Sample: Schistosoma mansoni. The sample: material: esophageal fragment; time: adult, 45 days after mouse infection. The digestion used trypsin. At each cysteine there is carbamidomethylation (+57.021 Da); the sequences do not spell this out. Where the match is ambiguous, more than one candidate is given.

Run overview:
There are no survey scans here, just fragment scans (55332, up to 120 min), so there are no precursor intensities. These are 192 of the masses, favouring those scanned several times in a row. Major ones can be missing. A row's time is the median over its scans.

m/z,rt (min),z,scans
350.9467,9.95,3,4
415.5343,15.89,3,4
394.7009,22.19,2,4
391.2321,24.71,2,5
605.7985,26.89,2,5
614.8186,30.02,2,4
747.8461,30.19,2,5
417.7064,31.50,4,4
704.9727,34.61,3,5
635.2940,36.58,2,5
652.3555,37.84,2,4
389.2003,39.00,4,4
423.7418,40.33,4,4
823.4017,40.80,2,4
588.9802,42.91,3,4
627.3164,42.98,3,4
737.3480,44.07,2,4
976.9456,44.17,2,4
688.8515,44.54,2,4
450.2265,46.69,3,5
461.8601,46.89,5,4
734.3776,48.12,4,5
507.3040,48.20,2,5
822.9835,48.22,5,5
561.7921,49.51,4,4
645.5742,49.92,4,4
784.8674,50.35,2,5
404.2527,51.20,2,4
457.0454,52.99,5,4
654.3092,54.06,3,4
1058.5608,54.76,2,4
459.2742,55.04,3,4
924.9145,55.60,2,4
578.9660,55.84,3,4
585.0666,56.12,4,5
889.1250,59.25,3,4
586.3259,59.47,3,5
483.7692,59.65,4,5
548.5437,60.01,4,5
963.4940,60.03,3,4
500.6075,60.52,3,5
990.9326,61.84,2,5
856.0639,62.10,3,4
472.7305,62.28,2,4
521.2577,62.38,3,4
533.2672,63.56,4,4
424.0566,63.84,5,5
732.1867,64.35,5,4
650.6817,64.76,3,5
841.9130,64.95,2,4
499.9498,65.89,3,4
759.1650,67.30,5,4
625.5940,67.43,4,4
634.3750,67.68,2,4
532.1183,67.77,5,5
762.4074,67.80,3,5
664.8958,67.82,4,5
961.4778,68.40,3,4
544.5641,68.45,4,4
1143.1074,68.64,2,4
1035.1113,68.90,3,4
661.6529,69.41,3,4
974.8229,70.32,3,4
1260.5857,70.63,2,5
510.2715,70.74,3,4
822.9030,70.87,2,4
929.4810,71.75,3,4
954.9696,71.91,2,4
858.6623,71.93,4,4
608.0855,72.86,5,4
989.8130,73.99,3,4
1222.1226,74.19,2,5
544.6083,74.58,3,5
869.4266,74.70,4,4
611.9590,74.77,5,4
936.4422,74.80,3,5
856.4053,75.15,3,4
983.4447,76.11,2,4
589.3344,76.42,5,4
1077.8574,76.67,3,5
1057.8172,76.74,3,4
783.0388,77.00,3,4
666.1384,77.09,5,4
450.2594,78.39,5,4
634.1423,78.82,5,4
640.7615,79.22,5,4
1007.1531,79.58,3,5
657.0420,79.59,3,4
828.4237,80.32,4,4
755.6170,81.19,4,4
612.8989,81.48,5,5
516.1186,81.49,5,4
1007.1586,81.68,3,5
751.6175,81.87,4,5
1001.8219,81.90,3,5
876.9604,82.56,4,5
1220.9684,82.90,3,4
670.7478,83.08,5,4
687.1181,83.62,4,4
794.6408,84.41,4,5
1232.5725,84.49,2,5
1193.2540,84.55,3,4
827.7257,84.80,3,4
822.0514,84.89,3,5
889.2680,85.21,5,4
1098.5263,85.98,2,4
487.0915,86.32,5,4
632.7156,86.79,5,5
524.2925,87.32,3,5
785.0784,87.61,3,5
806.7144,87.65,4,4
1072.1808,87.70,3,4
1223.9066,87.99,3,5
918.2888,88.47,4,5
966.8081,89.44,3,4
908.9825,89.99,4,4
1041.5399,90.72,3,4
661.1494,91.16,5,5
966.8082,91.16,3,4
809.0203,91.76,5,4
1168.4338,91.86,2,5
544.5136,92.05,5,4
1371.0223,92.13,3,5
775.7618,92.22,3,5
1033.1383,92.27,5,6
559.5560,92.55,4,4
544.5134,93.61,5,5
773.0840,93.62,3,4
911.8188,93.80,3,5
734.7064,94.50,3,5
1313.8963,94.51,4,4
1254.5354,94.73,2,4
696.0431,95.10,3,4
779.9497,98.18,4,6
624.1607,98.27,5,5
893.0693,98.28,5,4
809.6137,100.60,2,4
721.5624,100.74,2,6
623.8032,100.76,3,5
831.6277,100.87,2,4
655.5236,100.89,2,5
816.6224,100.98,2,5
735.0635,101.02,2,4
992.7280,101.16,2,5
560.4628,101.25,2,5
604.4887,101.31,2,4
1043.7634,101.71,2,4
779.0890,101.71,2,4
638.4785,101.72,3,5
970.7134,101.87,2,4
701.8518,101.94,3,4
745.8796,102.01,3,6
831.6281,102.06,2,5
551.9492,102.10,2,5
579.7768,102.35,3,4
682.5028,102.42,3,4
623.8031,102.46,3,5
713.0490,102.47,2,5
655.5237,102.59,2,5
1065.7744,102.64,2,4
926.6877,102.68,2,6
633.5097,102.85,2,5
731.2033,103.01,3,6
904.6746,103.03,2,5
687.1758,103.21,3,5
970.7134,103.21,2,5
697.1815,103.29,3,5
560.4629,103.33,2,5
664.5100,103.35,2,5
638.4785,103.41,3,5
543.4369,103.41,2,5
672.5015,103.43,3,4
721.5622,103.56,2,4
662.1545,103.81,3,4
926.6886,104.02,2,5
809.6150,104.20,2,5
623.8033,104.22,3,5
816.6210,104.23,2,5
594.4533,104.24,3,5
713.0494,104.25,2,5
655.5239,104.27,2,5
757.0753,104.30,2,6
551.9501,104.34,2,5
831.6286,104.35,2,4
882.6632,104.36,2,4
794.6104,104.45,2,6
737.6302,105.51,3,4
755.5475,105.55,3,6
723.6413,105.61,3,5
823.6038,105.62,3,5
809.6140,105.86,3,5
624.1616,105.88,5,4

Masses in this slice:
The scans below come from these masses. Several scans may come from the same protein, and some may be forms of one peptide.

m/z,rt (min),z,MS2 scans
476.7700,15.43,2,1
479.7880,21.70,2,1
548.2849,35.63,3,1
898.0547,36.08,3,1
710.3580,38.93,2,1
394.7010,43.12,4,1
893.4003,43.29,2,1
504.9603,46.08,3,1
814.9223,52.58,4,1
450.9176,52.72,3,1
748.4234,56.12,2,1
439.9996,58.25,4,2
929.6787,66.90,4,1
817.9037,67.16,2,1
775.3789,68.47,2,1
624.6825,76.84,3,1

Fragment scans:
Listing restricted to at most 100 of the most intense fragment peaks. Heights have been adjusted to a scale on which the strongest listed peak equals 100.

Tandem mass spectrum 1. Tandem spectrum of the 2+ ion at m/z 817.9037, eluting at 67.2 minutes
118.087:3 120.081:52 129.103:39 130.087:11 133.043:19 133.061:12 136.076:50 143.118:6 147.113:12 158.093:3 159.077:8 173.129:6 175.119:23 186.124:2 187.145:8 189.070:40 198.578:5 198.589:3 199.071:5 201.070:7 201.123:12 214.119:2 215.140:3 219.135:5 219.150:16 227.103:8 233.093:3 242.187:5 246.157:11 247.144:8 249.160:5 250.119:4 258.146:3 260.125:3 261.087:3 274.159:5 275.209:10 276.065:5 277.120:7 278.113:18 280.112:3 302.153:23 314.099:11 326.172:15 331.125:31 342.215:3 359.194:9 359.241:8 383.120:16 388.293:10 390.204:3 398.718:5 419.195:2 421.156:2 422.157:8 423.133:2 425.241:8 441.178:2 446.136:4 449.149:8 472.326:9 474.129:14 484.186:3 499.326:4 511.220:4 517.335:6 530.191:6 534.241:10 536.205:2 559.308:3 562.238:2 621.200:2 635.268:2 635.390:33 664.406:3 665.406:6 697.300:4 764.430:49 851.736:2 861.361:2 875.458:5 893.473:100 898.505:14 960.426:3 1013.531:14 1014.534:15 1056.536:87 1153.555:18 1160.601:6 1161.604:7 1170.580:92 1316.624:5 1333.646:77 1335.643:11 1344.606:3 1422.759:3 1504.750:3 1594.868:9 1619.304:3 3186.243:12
Peptide call: MGIYNYEEYLLAR
Conf.: 90%
Other contenders: none in contention
Marked peaks:
mz,ion
136.076,Imm-Y
158.093,y1-17
175.119,y1
189.070,b2
246.157,y2
250.119,internal-YN-28
274.159,a3
278.113,internal-YN
302.153,b3
342.215,y3-17
359.241,y3
422.157,internal-YEE
441.178,internal-YNY
472.326,y4
562.238,b5-17
635.390,y5
764.430,y6
875.458,y7-18
893.473,y7
1056.536,y8
1153.555,y9-17
1170.580,y9
1316.624,y10-17
1333.646,y10

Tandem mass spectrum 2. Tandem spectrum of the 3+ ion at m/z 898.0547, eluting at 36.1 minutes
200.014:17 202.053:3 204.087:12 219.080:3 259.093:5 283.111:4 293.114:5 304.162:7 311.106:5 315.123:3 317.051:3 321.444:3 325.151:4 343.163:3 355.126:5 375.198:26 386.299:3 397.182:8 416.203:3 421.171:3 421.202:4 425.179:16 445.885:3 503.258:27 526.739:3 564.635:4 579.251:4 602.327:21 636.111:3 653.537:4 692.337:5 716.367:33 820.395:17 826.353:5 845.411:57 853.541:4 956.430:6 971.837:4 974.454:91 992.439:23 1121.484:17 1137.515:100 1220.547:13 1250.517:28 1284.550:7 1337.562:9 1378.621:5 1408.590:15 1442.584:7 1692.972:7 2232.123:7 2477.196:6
Peptide call: ATDHPGLQGDEESAM[Oxidation]YEENVQAER
Conf.: 99%
Other contenders: none in contention
Marked peaks:
mz,ion
204.087,b4-18^2
219.080,internal-AM[Oxidation]
259.093,internal-EE
283.111,internal-M[Oxidation]Y-28
293.114,internal-YE
304.162,y2
311.106,internal-M[Oxidation]Y
325.151,internal-ENV-18
343.163,internal-ENV
375.198,y3
397.182,a4
425.179,b4
503.258,y4
579.251,b6
602.327,y5
692.337,b7
716.367,y6
820.395,b8
845.411,y7
974.454,y8
992.439,b10
1121.484,b11
1137.515,y9
1220.547,y10-64
1250.517,b12
1284.550,y10
1337.562,b13
1378.621,y12-64
1408.590,b14

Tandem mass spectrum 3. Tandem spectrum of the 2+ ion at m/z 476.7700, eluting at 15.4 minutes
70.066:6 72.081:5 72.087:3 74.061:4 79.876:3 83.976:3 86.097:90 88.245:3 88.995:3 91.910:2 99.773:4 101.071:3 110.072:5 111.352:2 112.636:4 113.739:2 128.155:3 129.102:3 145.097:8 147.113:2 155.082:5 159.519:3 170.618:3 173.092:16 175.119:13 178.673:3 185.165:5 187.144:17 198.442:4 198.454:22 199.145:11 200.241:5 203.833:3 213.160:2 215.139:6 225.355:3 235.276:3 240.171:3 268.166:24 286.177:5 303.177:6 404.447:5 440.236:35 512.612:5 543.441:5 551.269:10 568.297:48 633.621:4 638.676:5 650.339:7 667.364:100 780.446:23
Peptide call: ATIVQHQR
Conf.: 99%
Other contenders: none in contention
Marked peaks:
mz,ion
72.081,Imm-V
74.061,Imm-T
86.097,Imm-L/I
101.071,Imm-Q
110.072,Imm-H
145.097,a2
155.082,b2-18
173.092,b2
175.119,y1
185.165,internal-IV-28
187.144,internal-TI-28
213.160,internal-IV
215.139,internal-TI
268.166,b3-18
286.177,b3
303.177,y2
440.236,y3
551.269,y4-17
568.297,y4
650.339,y5-17
667.364,y5
780.446,y6

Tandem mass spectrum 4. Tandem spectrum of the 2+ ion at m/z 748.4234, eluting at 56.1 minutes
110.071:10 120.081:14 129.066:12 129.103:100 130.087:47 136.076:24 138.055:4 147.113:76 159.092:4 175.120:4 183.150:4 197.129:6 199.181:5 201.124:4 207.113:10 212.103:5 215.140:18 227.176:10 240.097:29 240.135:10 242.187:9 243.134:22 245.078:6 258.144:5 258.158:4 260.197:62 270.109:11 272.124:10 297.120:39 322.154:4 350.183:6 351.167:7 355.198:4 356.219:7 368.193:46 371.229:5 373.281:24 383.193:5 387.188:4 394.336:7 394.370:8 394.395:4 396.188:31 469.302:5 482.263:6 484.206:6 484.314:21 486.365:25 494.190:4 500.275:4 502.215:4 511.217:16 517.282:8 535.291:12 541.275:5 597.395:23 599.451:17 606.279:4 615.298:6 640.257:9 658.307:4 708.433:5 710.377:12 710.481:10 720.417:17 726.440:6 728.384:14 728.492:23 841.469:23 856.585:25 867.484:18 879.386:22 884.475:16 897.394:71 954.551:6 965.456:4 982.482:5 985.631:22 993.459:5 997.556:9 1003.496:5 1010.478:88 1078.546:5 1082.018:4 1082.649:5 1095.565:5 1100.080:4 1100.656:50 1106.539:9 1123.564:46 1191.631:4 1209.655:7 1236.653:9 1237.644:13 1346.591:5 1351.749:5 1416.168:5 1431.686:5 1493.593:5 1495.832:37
Peptide call: [Gln->pyro-Glu]-QQGVDEKEILLLK
Conf.: 99%
Other contenders: none in contention
Marked peaks:
mz,ion
129.103,y1-18
130.087,y1-17
147.113,y1
199.181,internal-IL-28
212.103,a2
215.140,internal-EI-28
227.176,internal-IL
240.097,b2
240.135,internal-EK-18
242.187,y2-18
243.134,internal-EI
245.078,internal-DE
258.144,internal-EK
260.197,y2
272.124,internal-GVD
297.120,b3
356.219,internal-EIL
368.193,a4
371.229,internal-KEI
373.281,y3
387.188,internal-EKE
396.188,b4
469.302,internal-EILL
484.314,y8-18^2
486.365,y4
494.190,b5-17
500.275,internal-EKEI
502.215,internal-DEKE
511.217,b5
599.451,y5
640.257,b6
710.481,y6-18
728.492,y6
856.585,y7
879.386,b8-18
897.394,b8
982.482,a9
985.631,y8
993.459,b9-17
1010.478,b9
1082.649,y9-18
1095.565,a10
1100.656,y9
1106.539,b10-17
1123.564,b10
1236.653,b11
1495.832,p

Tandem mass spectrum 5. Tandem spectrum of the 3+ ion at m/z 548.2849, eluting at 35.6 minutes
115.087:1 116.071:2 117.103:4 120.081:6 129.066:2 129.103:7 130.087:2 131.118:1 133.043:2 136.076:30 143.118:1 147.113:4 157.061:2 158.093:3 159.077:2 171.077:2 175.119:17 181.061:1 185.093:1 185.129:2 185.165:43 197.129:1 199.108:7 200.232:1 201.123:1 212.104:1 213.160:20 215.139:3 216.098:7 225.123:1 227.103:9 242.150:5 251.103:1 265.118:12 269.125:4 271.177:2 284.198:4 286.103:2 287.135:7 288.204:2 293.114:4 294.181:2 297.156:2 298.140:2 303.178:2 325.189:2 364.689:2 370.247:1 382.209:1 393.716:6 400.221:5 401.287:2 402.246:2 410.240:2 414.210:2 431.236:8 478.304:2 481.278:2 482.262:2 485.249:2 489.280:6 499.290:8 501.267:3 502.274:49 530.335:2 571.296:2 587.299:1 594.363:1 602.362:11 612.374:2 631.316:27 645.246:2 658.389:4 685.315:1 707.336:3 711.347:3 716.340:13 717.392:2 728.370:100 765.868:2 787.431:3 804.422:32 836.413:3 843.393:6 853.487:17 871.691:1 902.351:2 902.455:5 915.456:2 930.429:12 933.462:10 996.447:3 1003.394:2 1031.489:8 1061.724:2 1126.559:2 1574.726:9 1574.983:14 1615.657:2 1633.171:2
Peptide call: VLASQITSDPEAQQR
Conf.: 99%
Other contenders: none in contention
Marked peaks:
mz,ion
158.093,y1-17
159.077,internal-AS
175.119,y1
185.129,internal-LA
185.165,a2
197.129,internal-IT-18
199.108,internal-PE-28
213.160,b2
215.139,internal-IT
216.098,internal-SQ
227.103,internal-PE
242.150,internal-QI
269.125,internal-ASQ-18
284.198,b3
287.135,internal-ASQ
298.140,internal-PEA
303.178,y2
364.689,y6^2
400.221,internal-LASQ
414.210,y3-17
431.236,y3
481.278,b5-18
482.262,b5-17
485.249,y4-17
499.290,b5
502.274,y4
594.363,b6-18
612.374,b6
631.316,y5
707.336,y13-17^2
711.347,y6-17
728.370,y6
843.393,y7
930.429,y8
1126.559,y10-18

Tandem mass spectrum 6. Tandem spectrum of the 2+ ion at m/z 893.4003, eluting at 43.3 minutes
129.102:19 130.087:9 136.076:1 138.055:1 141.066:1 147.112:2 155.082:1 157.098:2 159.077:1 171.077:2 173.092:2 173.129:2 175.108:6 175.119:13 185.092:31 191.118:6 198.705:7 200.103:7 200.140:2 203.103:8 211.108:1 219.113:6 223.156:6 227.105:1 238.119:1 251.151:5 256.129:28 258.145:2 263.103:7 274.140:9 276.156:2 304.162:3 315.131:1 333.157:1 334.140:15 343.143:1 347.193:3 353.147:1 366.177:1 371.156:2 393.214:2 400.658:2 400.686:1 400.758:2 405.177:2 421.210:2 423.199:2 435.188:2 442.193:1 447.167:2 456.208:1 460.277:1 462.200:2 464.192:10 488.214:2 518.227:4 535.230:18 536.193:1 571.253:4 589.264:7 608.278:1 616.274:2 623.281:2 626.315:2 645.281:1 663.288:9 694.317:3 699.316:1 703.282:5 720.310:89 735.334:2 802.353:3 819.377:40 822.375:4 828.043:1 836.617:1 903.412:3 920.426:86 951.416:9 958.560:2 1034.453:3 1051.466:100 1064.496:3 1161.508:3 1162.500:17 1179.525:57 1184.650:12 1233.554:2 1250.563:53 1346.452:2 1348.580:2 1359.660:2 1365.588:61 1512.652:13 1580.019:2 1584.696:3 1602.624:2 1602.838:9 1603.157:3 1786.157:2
Peptide call: TTAFDAQMTVGQACER
Conf.: 99%
Other contenders: none in contention
Marked peaks:
mz,ion
129.102,internal-VG-28
155.082,internal-TA-18
157.098,internal-VG
173.092,internal-TA
175.108,a2
175.119,y1
185.092,b2-18
191.118,internal-AF-28
200.103,internal-AQ
203.103,b2
219.113,internal-AF
256.129,b3-18
258.145,internal-TVG
263.103,internal-FD
274.140,b3
304.162,y2
315.131,internal-DAQ
334.140,internal-AFD
393.214,a4
405.177,internal-AFDA
421.210,b4
435.188,internal-TAFD
447.167,y3-17
462.200,internal-FDAQ
464.192,y3
518.227,b5-18
535.230,y4
589.264,b6-18
645.281,y5-18
663.288,y5
703.282,y6-17
720.310,y6
735.334,b7
802.353,y7-17
819.377,y7
920.426,y8
1051.466,y9
1161.508,y10-18
1162.500,y10-17
1179.525,y10
1233.554,b12-18
1250.563,y11
1365.588,y12
1512.652,y13
Probably co-isolated: HLDEQAQELTEAKPETQAVVIAEK (3+, m/z 893.13): y1 147.112, b2 251.151, y2 276.156, y3 347.193, b3 366.177, y4 460.277, b5 623.281, b6 694.317, b7 822.375, b8 951.416, y9 958.560, b9 1064.496, y11 1184.650

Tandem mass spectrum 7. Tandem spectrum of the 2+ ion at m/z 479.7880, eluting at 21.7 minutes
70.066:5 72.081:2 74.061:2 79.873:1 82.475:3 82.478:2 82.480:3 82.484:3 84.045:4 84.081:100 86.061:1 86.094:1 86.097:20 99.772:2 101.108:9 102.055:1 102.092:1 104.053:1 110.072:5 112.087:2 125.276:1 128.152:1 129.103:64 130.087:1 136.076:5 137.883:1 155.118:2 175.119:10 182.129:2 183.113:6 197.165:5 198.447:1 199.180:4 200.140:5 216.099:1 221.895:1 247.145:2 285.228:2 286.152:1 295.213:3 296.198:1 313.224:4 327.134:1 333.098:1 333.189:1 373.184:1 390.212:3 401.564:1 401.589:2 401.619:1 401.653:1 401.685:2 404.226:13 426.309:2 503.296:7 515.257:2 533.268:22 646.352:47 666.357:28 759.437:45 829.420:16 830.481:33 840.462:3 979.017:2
Peptide call: KAIIEAASR
Conf.: 99%
Other contenders: none in contention
Marked peaks:
mz,ion
84.045,Imm-E-18
84.081,Imm-K-17
86.097,Imm-L/I
101.108,a1
102.055,Imm-E
112.087,Imm-R-17
175.119,y1
182.129,b2-18
183.113,b2-17
200.140,b2
285.228,a3
295.213,b3-18
296.198,b3-17
313.224,b3
333.189,y3
404.226,y4
426.309,b4
515.257,y5-18
533.268,y5
646.352,y6
759.437,y7
830.481,y8

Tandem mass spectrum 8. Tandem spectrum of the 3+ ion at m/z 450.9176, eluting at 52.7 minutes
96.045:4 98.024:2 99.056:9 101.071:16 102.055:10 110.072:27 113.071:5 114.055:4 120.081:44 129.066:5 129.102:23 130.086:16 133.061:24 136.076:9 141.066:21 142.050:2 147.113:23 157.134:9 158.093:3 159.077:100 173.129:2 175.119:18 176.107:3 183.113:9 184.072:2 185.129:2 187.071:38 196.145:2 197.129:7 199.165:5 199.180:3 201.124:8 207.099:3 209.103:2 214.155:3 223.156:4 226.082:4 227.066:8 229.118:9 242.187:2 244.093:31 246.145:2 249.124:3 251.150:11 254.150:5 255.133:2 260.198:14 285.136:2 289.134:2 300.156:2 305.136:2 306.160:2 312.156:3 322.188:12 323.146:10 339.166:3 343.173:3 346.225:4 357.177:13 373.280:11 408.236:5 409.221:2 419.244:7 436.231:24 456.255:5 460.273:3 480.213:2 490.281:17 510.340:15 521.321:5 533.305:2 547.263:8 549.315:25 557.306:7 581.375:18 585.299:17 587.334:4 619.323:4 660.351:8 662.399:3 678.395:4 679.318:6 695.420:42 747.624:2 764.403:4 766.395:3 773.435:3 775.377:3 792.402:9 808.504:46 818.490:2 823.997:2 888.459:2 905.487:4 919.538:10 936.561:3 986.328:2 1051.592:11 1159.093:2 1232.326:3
Peptide call: DALDQLNAHLLK
Conf.: 99%
Other contenders: none in contention
Marked peaks:
mz,ion
101.071,Imm-Q
110.072,Imm-H
129.102,y1-18
130.086,y1-17
147.113,y1
159.077,a2
187.071,b2
242.187,y2-18
260.198,y2
300.156,b3
322.188,internal-AHL
323.146,internal-NAH
357.177,internal-LDQ
373.280,y3
436.231,internal-LNAH
460.273,y8-17^2
510.340,y4
581.375,y5
678.395,y6-17
695.420,y6
808.504,y7
919.538,y8-17
936.561,y8
1051.592,y9
Probably co-isolated: RGELEFEALMR (3+, m/z 450.90): y1 175.119, y2 306.160, b3 343.173, y3 419.244, b4 456.255, y4 490.281, b5 585.299, y5 619.323, y6 766.395

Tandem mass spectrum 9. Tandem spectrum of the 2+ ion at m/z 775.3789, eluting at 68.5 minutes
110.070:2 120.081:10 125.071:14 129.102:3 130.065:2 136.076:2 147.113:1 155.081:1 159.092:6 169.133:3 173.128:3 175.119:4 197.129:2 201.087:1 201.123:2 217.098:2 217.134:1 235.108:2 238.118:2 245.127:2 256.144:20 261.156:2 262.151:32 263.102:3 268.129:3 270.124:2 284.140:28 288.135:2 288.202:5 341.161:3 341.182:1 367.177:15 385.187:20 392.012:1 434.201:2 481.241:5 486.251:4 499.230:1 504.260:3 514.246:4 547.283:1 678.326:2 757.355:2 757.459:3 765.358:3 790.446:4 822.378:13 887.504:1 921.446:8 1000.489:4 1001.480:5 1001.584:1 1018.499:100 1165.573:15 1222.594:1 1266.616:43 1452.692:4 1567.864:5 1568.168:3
Peptide call: PWTFPVGSMLGDSR
Conf.: 99%
Other contenders: none in contention
Marked peaks:
mz,ion
120.081,Imm-F
159.092,Imm-W
169.133,internal-PV-28
175.119,y1
197.129,internal-PV
245.127,y2-17
256.144,a2
262.151,y2
270.124,internal-WT-18
284.140,b2
288.135,internal-WT
341.182,internal-PVGS
367.177,b3-18
385.187,b3
434.201,y4
514.246,b4-18
547.283,y5
678.326,y6
765.358,y7
822.378,y8
921.446,y9
1000.489,y10-18
1001.480,y10-17
1018.499,y10
1165.573,y11
1266.616,y12
1452.692,y13

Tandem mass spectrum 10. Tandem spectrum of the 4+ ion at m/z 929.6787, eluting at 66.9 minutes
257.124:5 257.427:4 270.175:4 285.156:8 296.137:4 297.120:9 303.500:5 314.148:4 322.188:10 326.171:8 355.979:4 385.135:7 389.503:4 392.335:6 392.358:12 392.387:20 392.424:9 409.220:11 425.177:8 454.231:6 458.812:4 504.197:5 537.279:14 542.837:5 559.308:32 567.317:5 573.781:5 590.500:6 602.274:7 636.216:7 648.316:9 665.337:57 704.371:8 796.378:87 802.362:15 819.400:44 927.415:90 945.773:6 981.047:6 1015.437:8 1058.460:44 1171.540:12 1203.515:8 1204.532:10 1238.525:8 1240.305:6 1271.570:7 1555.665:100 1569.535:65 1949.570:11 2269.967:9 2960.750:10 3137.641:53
Peptide call: AESTDINAVQQGQPLDQIHDPGDDLMMMQQSFR
Conf.: 90%
Other contenders: none in contention
Marked peaks:
mz,ion
257.124,internal-QQ
285.156,internal-NAV
314.148,internal-QQG
322.188,y2
326.171,internal-PLD
385.135,internal-DPGD
409.220,y3
454.231,internal-QPLD
504.197,b5
537.279,y4
567.317,internal-PLDQI
648.316,y5-17
665.337,y5
704.371,internal-PLDQIH
796.378,y6
802.362,b8
927.415,y7
1058.460,y8
1171.540,y9
1271.570,y22-17^2
1555.665,y13

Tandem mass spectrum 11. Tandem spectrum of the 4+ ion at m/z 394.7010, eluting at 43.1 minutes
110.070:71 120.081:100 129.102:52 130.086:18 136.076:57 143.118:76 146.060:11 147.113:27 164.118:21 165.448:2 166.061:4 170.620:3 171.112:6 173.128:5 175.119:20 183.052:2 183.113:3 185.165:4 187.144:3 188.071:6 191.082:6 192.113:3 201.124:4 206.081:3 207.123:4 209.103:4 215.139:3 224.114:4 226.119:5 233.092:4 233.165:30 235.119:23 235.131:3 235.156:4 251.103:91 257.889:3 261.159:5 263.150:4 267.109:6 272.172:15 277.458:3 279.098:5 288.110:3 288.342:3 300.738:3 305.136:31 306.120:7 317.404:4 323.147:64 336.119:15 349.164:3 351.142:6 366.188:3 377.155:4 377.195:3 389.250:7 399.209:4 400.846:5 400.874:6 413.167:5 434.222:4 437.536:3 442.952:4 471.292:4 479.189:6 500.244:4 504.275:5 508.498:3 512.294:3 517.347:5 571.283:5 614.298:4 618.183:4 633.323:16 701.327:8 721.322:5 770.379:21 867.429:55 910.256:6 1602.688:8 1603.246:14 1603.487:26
Peptide call: DYGLFLPHEDNKK
Conf.: 99%
Other contenders: none in contention
Marked peaks:
mz,ion
110.070,Imm-H
120.081,Imm-F
129.102,y1-18
130.086,y1-17
136.076,Imm-Y
143.118,internal-GL-28
147.113,y1
171.112,internal-GL
207.123,internal-PH-28
233.165,internal-LF-28
235.119,internal-PH
251.103,a2
261.159,internal-LF
267.109,internal-HE
279.098,b2
336.119,b3
389.250,y3
434.222,y7^2
479.189,internal-PHED
504.275,y4
633.323,y5
721.322,internal-PHEDNK
770.379,y6
867.429,y7

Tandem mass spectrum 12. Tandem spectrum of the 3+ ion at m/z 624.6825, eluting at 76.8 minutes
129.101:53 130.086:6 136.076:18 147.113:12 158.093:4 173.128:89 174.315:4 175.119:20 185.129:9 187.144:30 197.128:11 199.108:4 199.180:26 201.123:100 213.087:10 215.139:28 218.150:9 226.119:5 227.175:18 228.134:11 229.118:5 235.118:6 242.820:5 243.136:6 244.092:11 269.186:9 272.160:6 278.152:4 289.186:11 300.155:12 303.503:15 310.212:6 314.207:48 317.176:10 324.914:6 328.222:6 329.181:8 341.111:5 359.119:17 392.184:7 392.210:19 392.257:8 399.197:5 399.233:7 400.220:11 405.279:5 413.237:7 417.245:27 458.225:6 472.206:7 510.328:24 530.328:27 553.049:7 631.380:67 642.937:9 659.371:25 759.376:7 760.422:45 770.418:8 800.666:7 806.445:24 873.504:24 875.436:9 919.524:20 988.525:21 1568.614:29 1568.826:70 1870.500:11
Peptide call: SLLITINEDLETLQAAK
Conf.: 99%
Other contenders: none in contention
Marked peaks:
mz,ion
129.101,y1-18
130.086,y1-17
147.113,y1
173.128,a2
187.144,internal-IT-28
197.128,internal-IT-18
199.180,internal-LL-28
201.123,b2
215.139,internal-IT
218.150,y2
227.175,internal-LL
228.134,internal-IN
229.118,internal-DL
243.136,internal-LE
244.092,internal-NE
272.160,y3-17
289.186,y3
310.212,internal-LIT-18
314.207,b3
328.222,internal-LIT
329.181,internal-TIN
341.111,internal-NED-18
359.119,internal-NED
399.233,y4-18
400.220,y4-17
417.245,y4
458.225,internal-TINE
472.206,internal-INED
510.328,b5-18
530.328,y5
631.380,y6
760.422,y7
873.504,y8
988.525,y9

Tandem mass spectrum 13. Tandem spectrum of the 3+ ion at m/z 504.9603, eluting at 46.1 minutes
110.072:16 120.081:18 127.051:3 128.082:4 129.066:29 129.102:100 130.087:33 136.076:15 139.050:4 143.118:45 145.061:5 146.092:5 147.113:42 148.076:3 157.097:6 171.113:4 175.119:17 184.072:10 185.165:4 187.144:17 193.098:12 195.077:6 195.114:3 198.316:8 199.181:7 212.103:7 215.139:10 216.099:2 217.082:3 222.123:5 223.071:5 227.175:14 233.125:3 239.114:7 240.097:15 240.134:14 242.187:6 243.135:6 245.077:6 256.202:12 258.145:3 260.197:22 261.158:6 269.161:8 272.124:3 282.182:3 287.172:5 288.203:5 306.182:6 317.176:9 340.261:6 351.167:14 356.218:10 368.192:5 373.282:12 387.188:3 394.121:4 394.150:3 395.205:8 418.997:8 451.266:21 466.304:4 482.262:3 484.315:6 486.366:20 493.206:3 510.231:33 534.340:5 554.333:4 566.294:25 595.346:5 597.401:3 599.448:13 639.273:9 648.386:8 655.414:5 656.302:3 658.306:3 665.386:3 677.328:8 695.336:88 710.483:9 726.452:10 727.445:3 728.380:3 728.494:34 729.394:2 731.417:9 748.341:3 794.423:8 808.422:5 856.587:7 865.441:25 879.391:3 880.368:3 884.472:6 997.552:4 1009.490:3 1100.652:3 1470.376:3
Relative to scan 4, this peptide measures about 17.03 Da heavier. Recurring here: that scan's y1, y2, y3, y4, y5, y6, y7 and y9.
Peptide call: QQGVDEKEILLLK
Conf.: 99%
Other contenders: none in contention
Marked peaks:
mz,ion
129.102,y1-18
130.087,y1-17
147.113,y1
187.144,y3^2
239.114,b2-18
240.097,b2-17
242.187,y2-18
260.197,y2
272.124,internal-GVD
340.261,internal-ILL
356.218,internal-EIL
373.282,y3
387.188,internal-EKE
395.205,b4-18
484.315,y8-18^2
486.366,y4
510.231,b5-18
599.448,y5
639.273,b6-18
710.483,y6-18
728.494,y6
856.587,y7
1009.490,b9-18
1100.652,y9

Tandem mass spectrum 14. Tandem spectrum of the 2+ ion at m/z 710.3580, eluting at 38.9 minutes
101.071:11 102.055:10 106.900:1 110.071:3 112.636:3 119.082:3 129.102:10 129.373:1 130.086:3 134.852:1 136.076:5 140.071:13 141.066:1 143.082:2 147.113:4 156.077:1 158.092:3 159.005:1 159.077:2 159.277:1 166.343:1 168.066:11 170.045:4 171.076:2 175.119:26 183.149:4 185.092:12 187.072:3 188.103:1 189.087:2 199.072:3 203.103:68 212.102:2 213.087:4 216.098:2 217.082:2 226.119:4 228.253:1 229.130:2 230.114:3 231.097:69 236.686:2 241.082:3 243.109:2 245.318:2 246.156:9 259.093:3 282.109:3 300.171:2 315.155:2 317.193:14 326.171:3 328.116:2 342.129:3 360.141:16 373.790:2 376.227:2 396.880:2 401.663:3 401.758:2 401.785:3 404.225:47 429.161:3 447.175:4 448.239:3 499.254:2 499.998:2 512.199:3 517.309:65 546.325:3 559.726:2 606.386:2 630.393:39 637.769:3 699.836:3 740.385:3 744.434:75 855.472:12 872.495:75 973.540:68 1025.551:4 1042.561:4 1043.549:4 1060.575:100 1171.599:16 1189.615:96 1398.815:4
Peptide call: TEESTQNLLSAAR
Conf.: 99%
Other contenders: none in contention
Marked peaks:
mz,ion
101.071,Imm-Q
102.055,Imm-E
141.066,internal-SA-18
143.082,internal-AA
158.092,y1-17
159.077,internal-SA
171.076,internal-ST-18
175.119,y1
189.087,internal-ST
199.072,internal-ES-18
203.103,a2
212.102,internal-TQ-18
213.087,b2-18
217.082,internal-ES
229.130,y2-17
230.114,internal-TQ
231.097,b2
241.082,internal-EE-18
243.109,internal-QN
246.156,y2
259.093,internal-EE
317.193,y3
342.129,b3-18
360.141,b3
404.225,y4
429.161,b4-18
447.175,b4
517.309,y5
630.393,y6
744.434,y7
855.472,y8-17
872.495,y8
973.540,y9
1042.561,y10-18
1043.549,y10-17
1060.575,y10
1171.599,y11-18
1189.615,y11

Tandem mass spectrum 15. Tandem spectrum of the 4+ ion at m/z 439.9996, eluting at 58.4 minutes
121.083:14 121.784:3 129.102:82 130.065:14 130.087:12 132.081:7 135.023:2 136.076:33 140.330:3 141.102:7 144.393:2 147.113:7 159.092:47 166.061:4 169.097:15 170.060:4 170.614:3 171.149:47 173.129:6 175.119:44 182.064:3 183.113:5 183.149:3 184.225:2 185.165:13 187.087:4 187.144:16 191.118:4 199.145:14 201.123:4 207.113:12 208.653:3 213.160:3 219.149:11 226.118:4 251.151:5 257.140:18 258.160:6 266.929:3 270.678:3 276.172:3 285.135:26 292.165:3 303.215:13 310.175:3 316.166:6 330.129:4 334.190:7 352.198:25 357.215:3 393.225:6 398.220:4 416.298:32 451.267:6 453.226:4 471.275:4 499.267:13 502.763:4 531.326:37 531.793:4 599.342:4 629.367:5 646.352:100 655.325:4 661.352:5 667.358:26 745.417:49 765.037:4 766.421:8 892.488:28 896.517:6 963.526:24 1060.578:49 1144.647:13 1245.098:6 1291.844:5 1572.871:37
Peptide call: VVTIHFPAFVDDLKR
Conf.: 99%
Other contenders: none in contention
Marked peaks:
mz,ion
141.102,internal-PA-28
169.097,internal-PA
171.149,a2
173.129,internal-VT-28
175.119,y1
183.113,internal-VT-18
199.145,b2
201.123,internal-VT
208.653,y3^2
251.151,internal-IH
257.140,internal-HF-28
285.135,internal-HF
303.215,y2
316.166,internal-FPA
330.129,internal-VDD
334.190,internal-TIH-18
352.198,internal-TIH
357.215,internal-DLK
398.220,internal-IHF
416.298,y3
451.267,internal-VTIH
453.226,internal-HFPA
499.267,internal-TIHF
531.326,y4
646.352,y5
745.417,y6
892.488,y7
963.526,y8
1060.578,y9

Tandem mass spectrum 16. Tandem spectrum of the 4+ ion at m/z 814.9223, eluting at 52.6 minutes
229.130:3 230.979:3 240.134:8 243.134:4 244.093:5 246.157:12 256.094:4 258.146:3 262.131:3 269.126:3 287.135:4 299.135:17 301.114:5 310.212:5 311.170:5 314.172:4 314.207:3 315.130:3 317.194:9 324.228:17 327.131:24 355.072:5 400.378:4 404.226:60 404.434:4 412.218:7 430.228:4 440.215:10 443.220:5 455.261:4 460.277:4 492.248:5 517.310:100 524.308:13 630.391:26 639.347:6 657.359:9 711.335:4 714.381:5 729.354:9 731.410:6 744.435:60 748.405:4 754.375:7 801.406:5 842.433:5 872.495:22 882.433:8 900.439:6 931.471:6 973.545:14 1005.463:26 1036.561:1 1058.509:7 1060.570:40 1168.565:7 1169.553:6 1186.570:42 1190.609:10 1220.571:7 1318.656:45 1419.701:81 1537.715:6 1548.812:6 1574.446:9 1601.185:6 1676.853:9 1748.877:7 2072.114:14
Compared with scan 14, the neutral mass is about 1836.96 Da heavier. Shared peaks include that scan's y3, y4, y5, y6, y7, y8, y9 and y10.
Peptide call: ESGALKADQTGQPIIAEKTEESTQNLLSAAR
Conf.: 99%
Other contenders: none in contention
Marked peaks:
mz,ion
229.130,y2-17
240.134,internal-EK-18
244.093,internal-DQ
246.157,y2
256.094,b3-18
258.146,internal-EK
269.126,internal-QTG-18
287.135,internal-QTG
314.172,internal-IAE
314.207,internal-LLS
315.130,internal-ADQ
317.194,y3
324.228,internal-PII
327.131,b4-18
404.226,y4
430.228,internal-AEKT
440.215,b5-18
492.248,b10-18^2
517.310,y5
524.308,internal-PIIAE
630.391,y6
639.347,b7-18
657.359,b7
744.435,y7
754.375,b8-18
872.495,y8
882.433,b9-18
900.439,b9
973.545,y9
1058.509,b11
1060.570,y10
1168.565,b12-18
1169.553,b12-17
1186.570,b12
1318.656,y12
1419.701,y13
1676.853,y15

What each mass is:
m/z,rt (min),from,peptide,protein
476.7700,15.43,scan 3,ATIVQHQR,Putative talin (G4V654)
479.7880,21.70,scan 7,KAIIEAASR,Putative talin (G4V654)
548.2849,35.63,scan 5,VLASQITSDPEAQQR,Putative talin (G4V654)
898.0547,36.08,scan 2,ATDHPGLQGDEESAM[Oxidation]YEENVQAER,Putative talin (G4V654)
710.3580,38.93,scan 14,TEESTQNLLSAAR,Putative talin (G4V654)
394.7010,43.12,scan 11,DYGLFLPHEDNKK,Putative talin (G4V654)
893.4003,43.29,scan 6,TTAFDAQMTVGQACER,Putative talin (G4V654)
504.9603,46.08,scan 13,QQGVDEKEILLLK,Putative talin (G4V654)
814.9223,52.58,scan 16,ESGALKADQTGQPIIAEKTEESTQNLLSAAR,Putative talin (G4V654)
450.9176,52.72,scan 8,DALDQLNAHLLK,Putative talin (G4V654)
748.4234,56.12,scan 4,[Gln->pyro-Glu]-QQGVDEKEILLLK,Putative talin (G4V654)
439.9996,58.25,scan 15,VVTIHFPAFVDDLKR,Putative talin (G4V654)
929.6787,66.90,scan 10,AESTDINAVQQGQPLDQIHDPGDDLMMMQQSFR,Putative talin (G4V654)
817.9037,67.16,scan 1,MGIYNYEEYLLAR,Putative talin (G4V654)
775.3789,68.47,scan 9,PWTFPVGSMLGDSR,Putative talin (G4V654)
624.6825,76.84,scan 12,SLLITINEDLETLQAAK,Putative talin (G4V654)

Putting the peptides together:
- Scans 1, 2, 3, 4, 5, 6, 7, 8, 9, 10, 11, 12, 13, 14, 15 and 16: 15 peptides of Putative talin (G4V654). These scans cover residues 2-15, 31-46, 62-74, 135-147, 204-216, 429-460, 555-571, 629-676, 683-713, 766-774, 834-848 and 931-942 of its 2917 residues.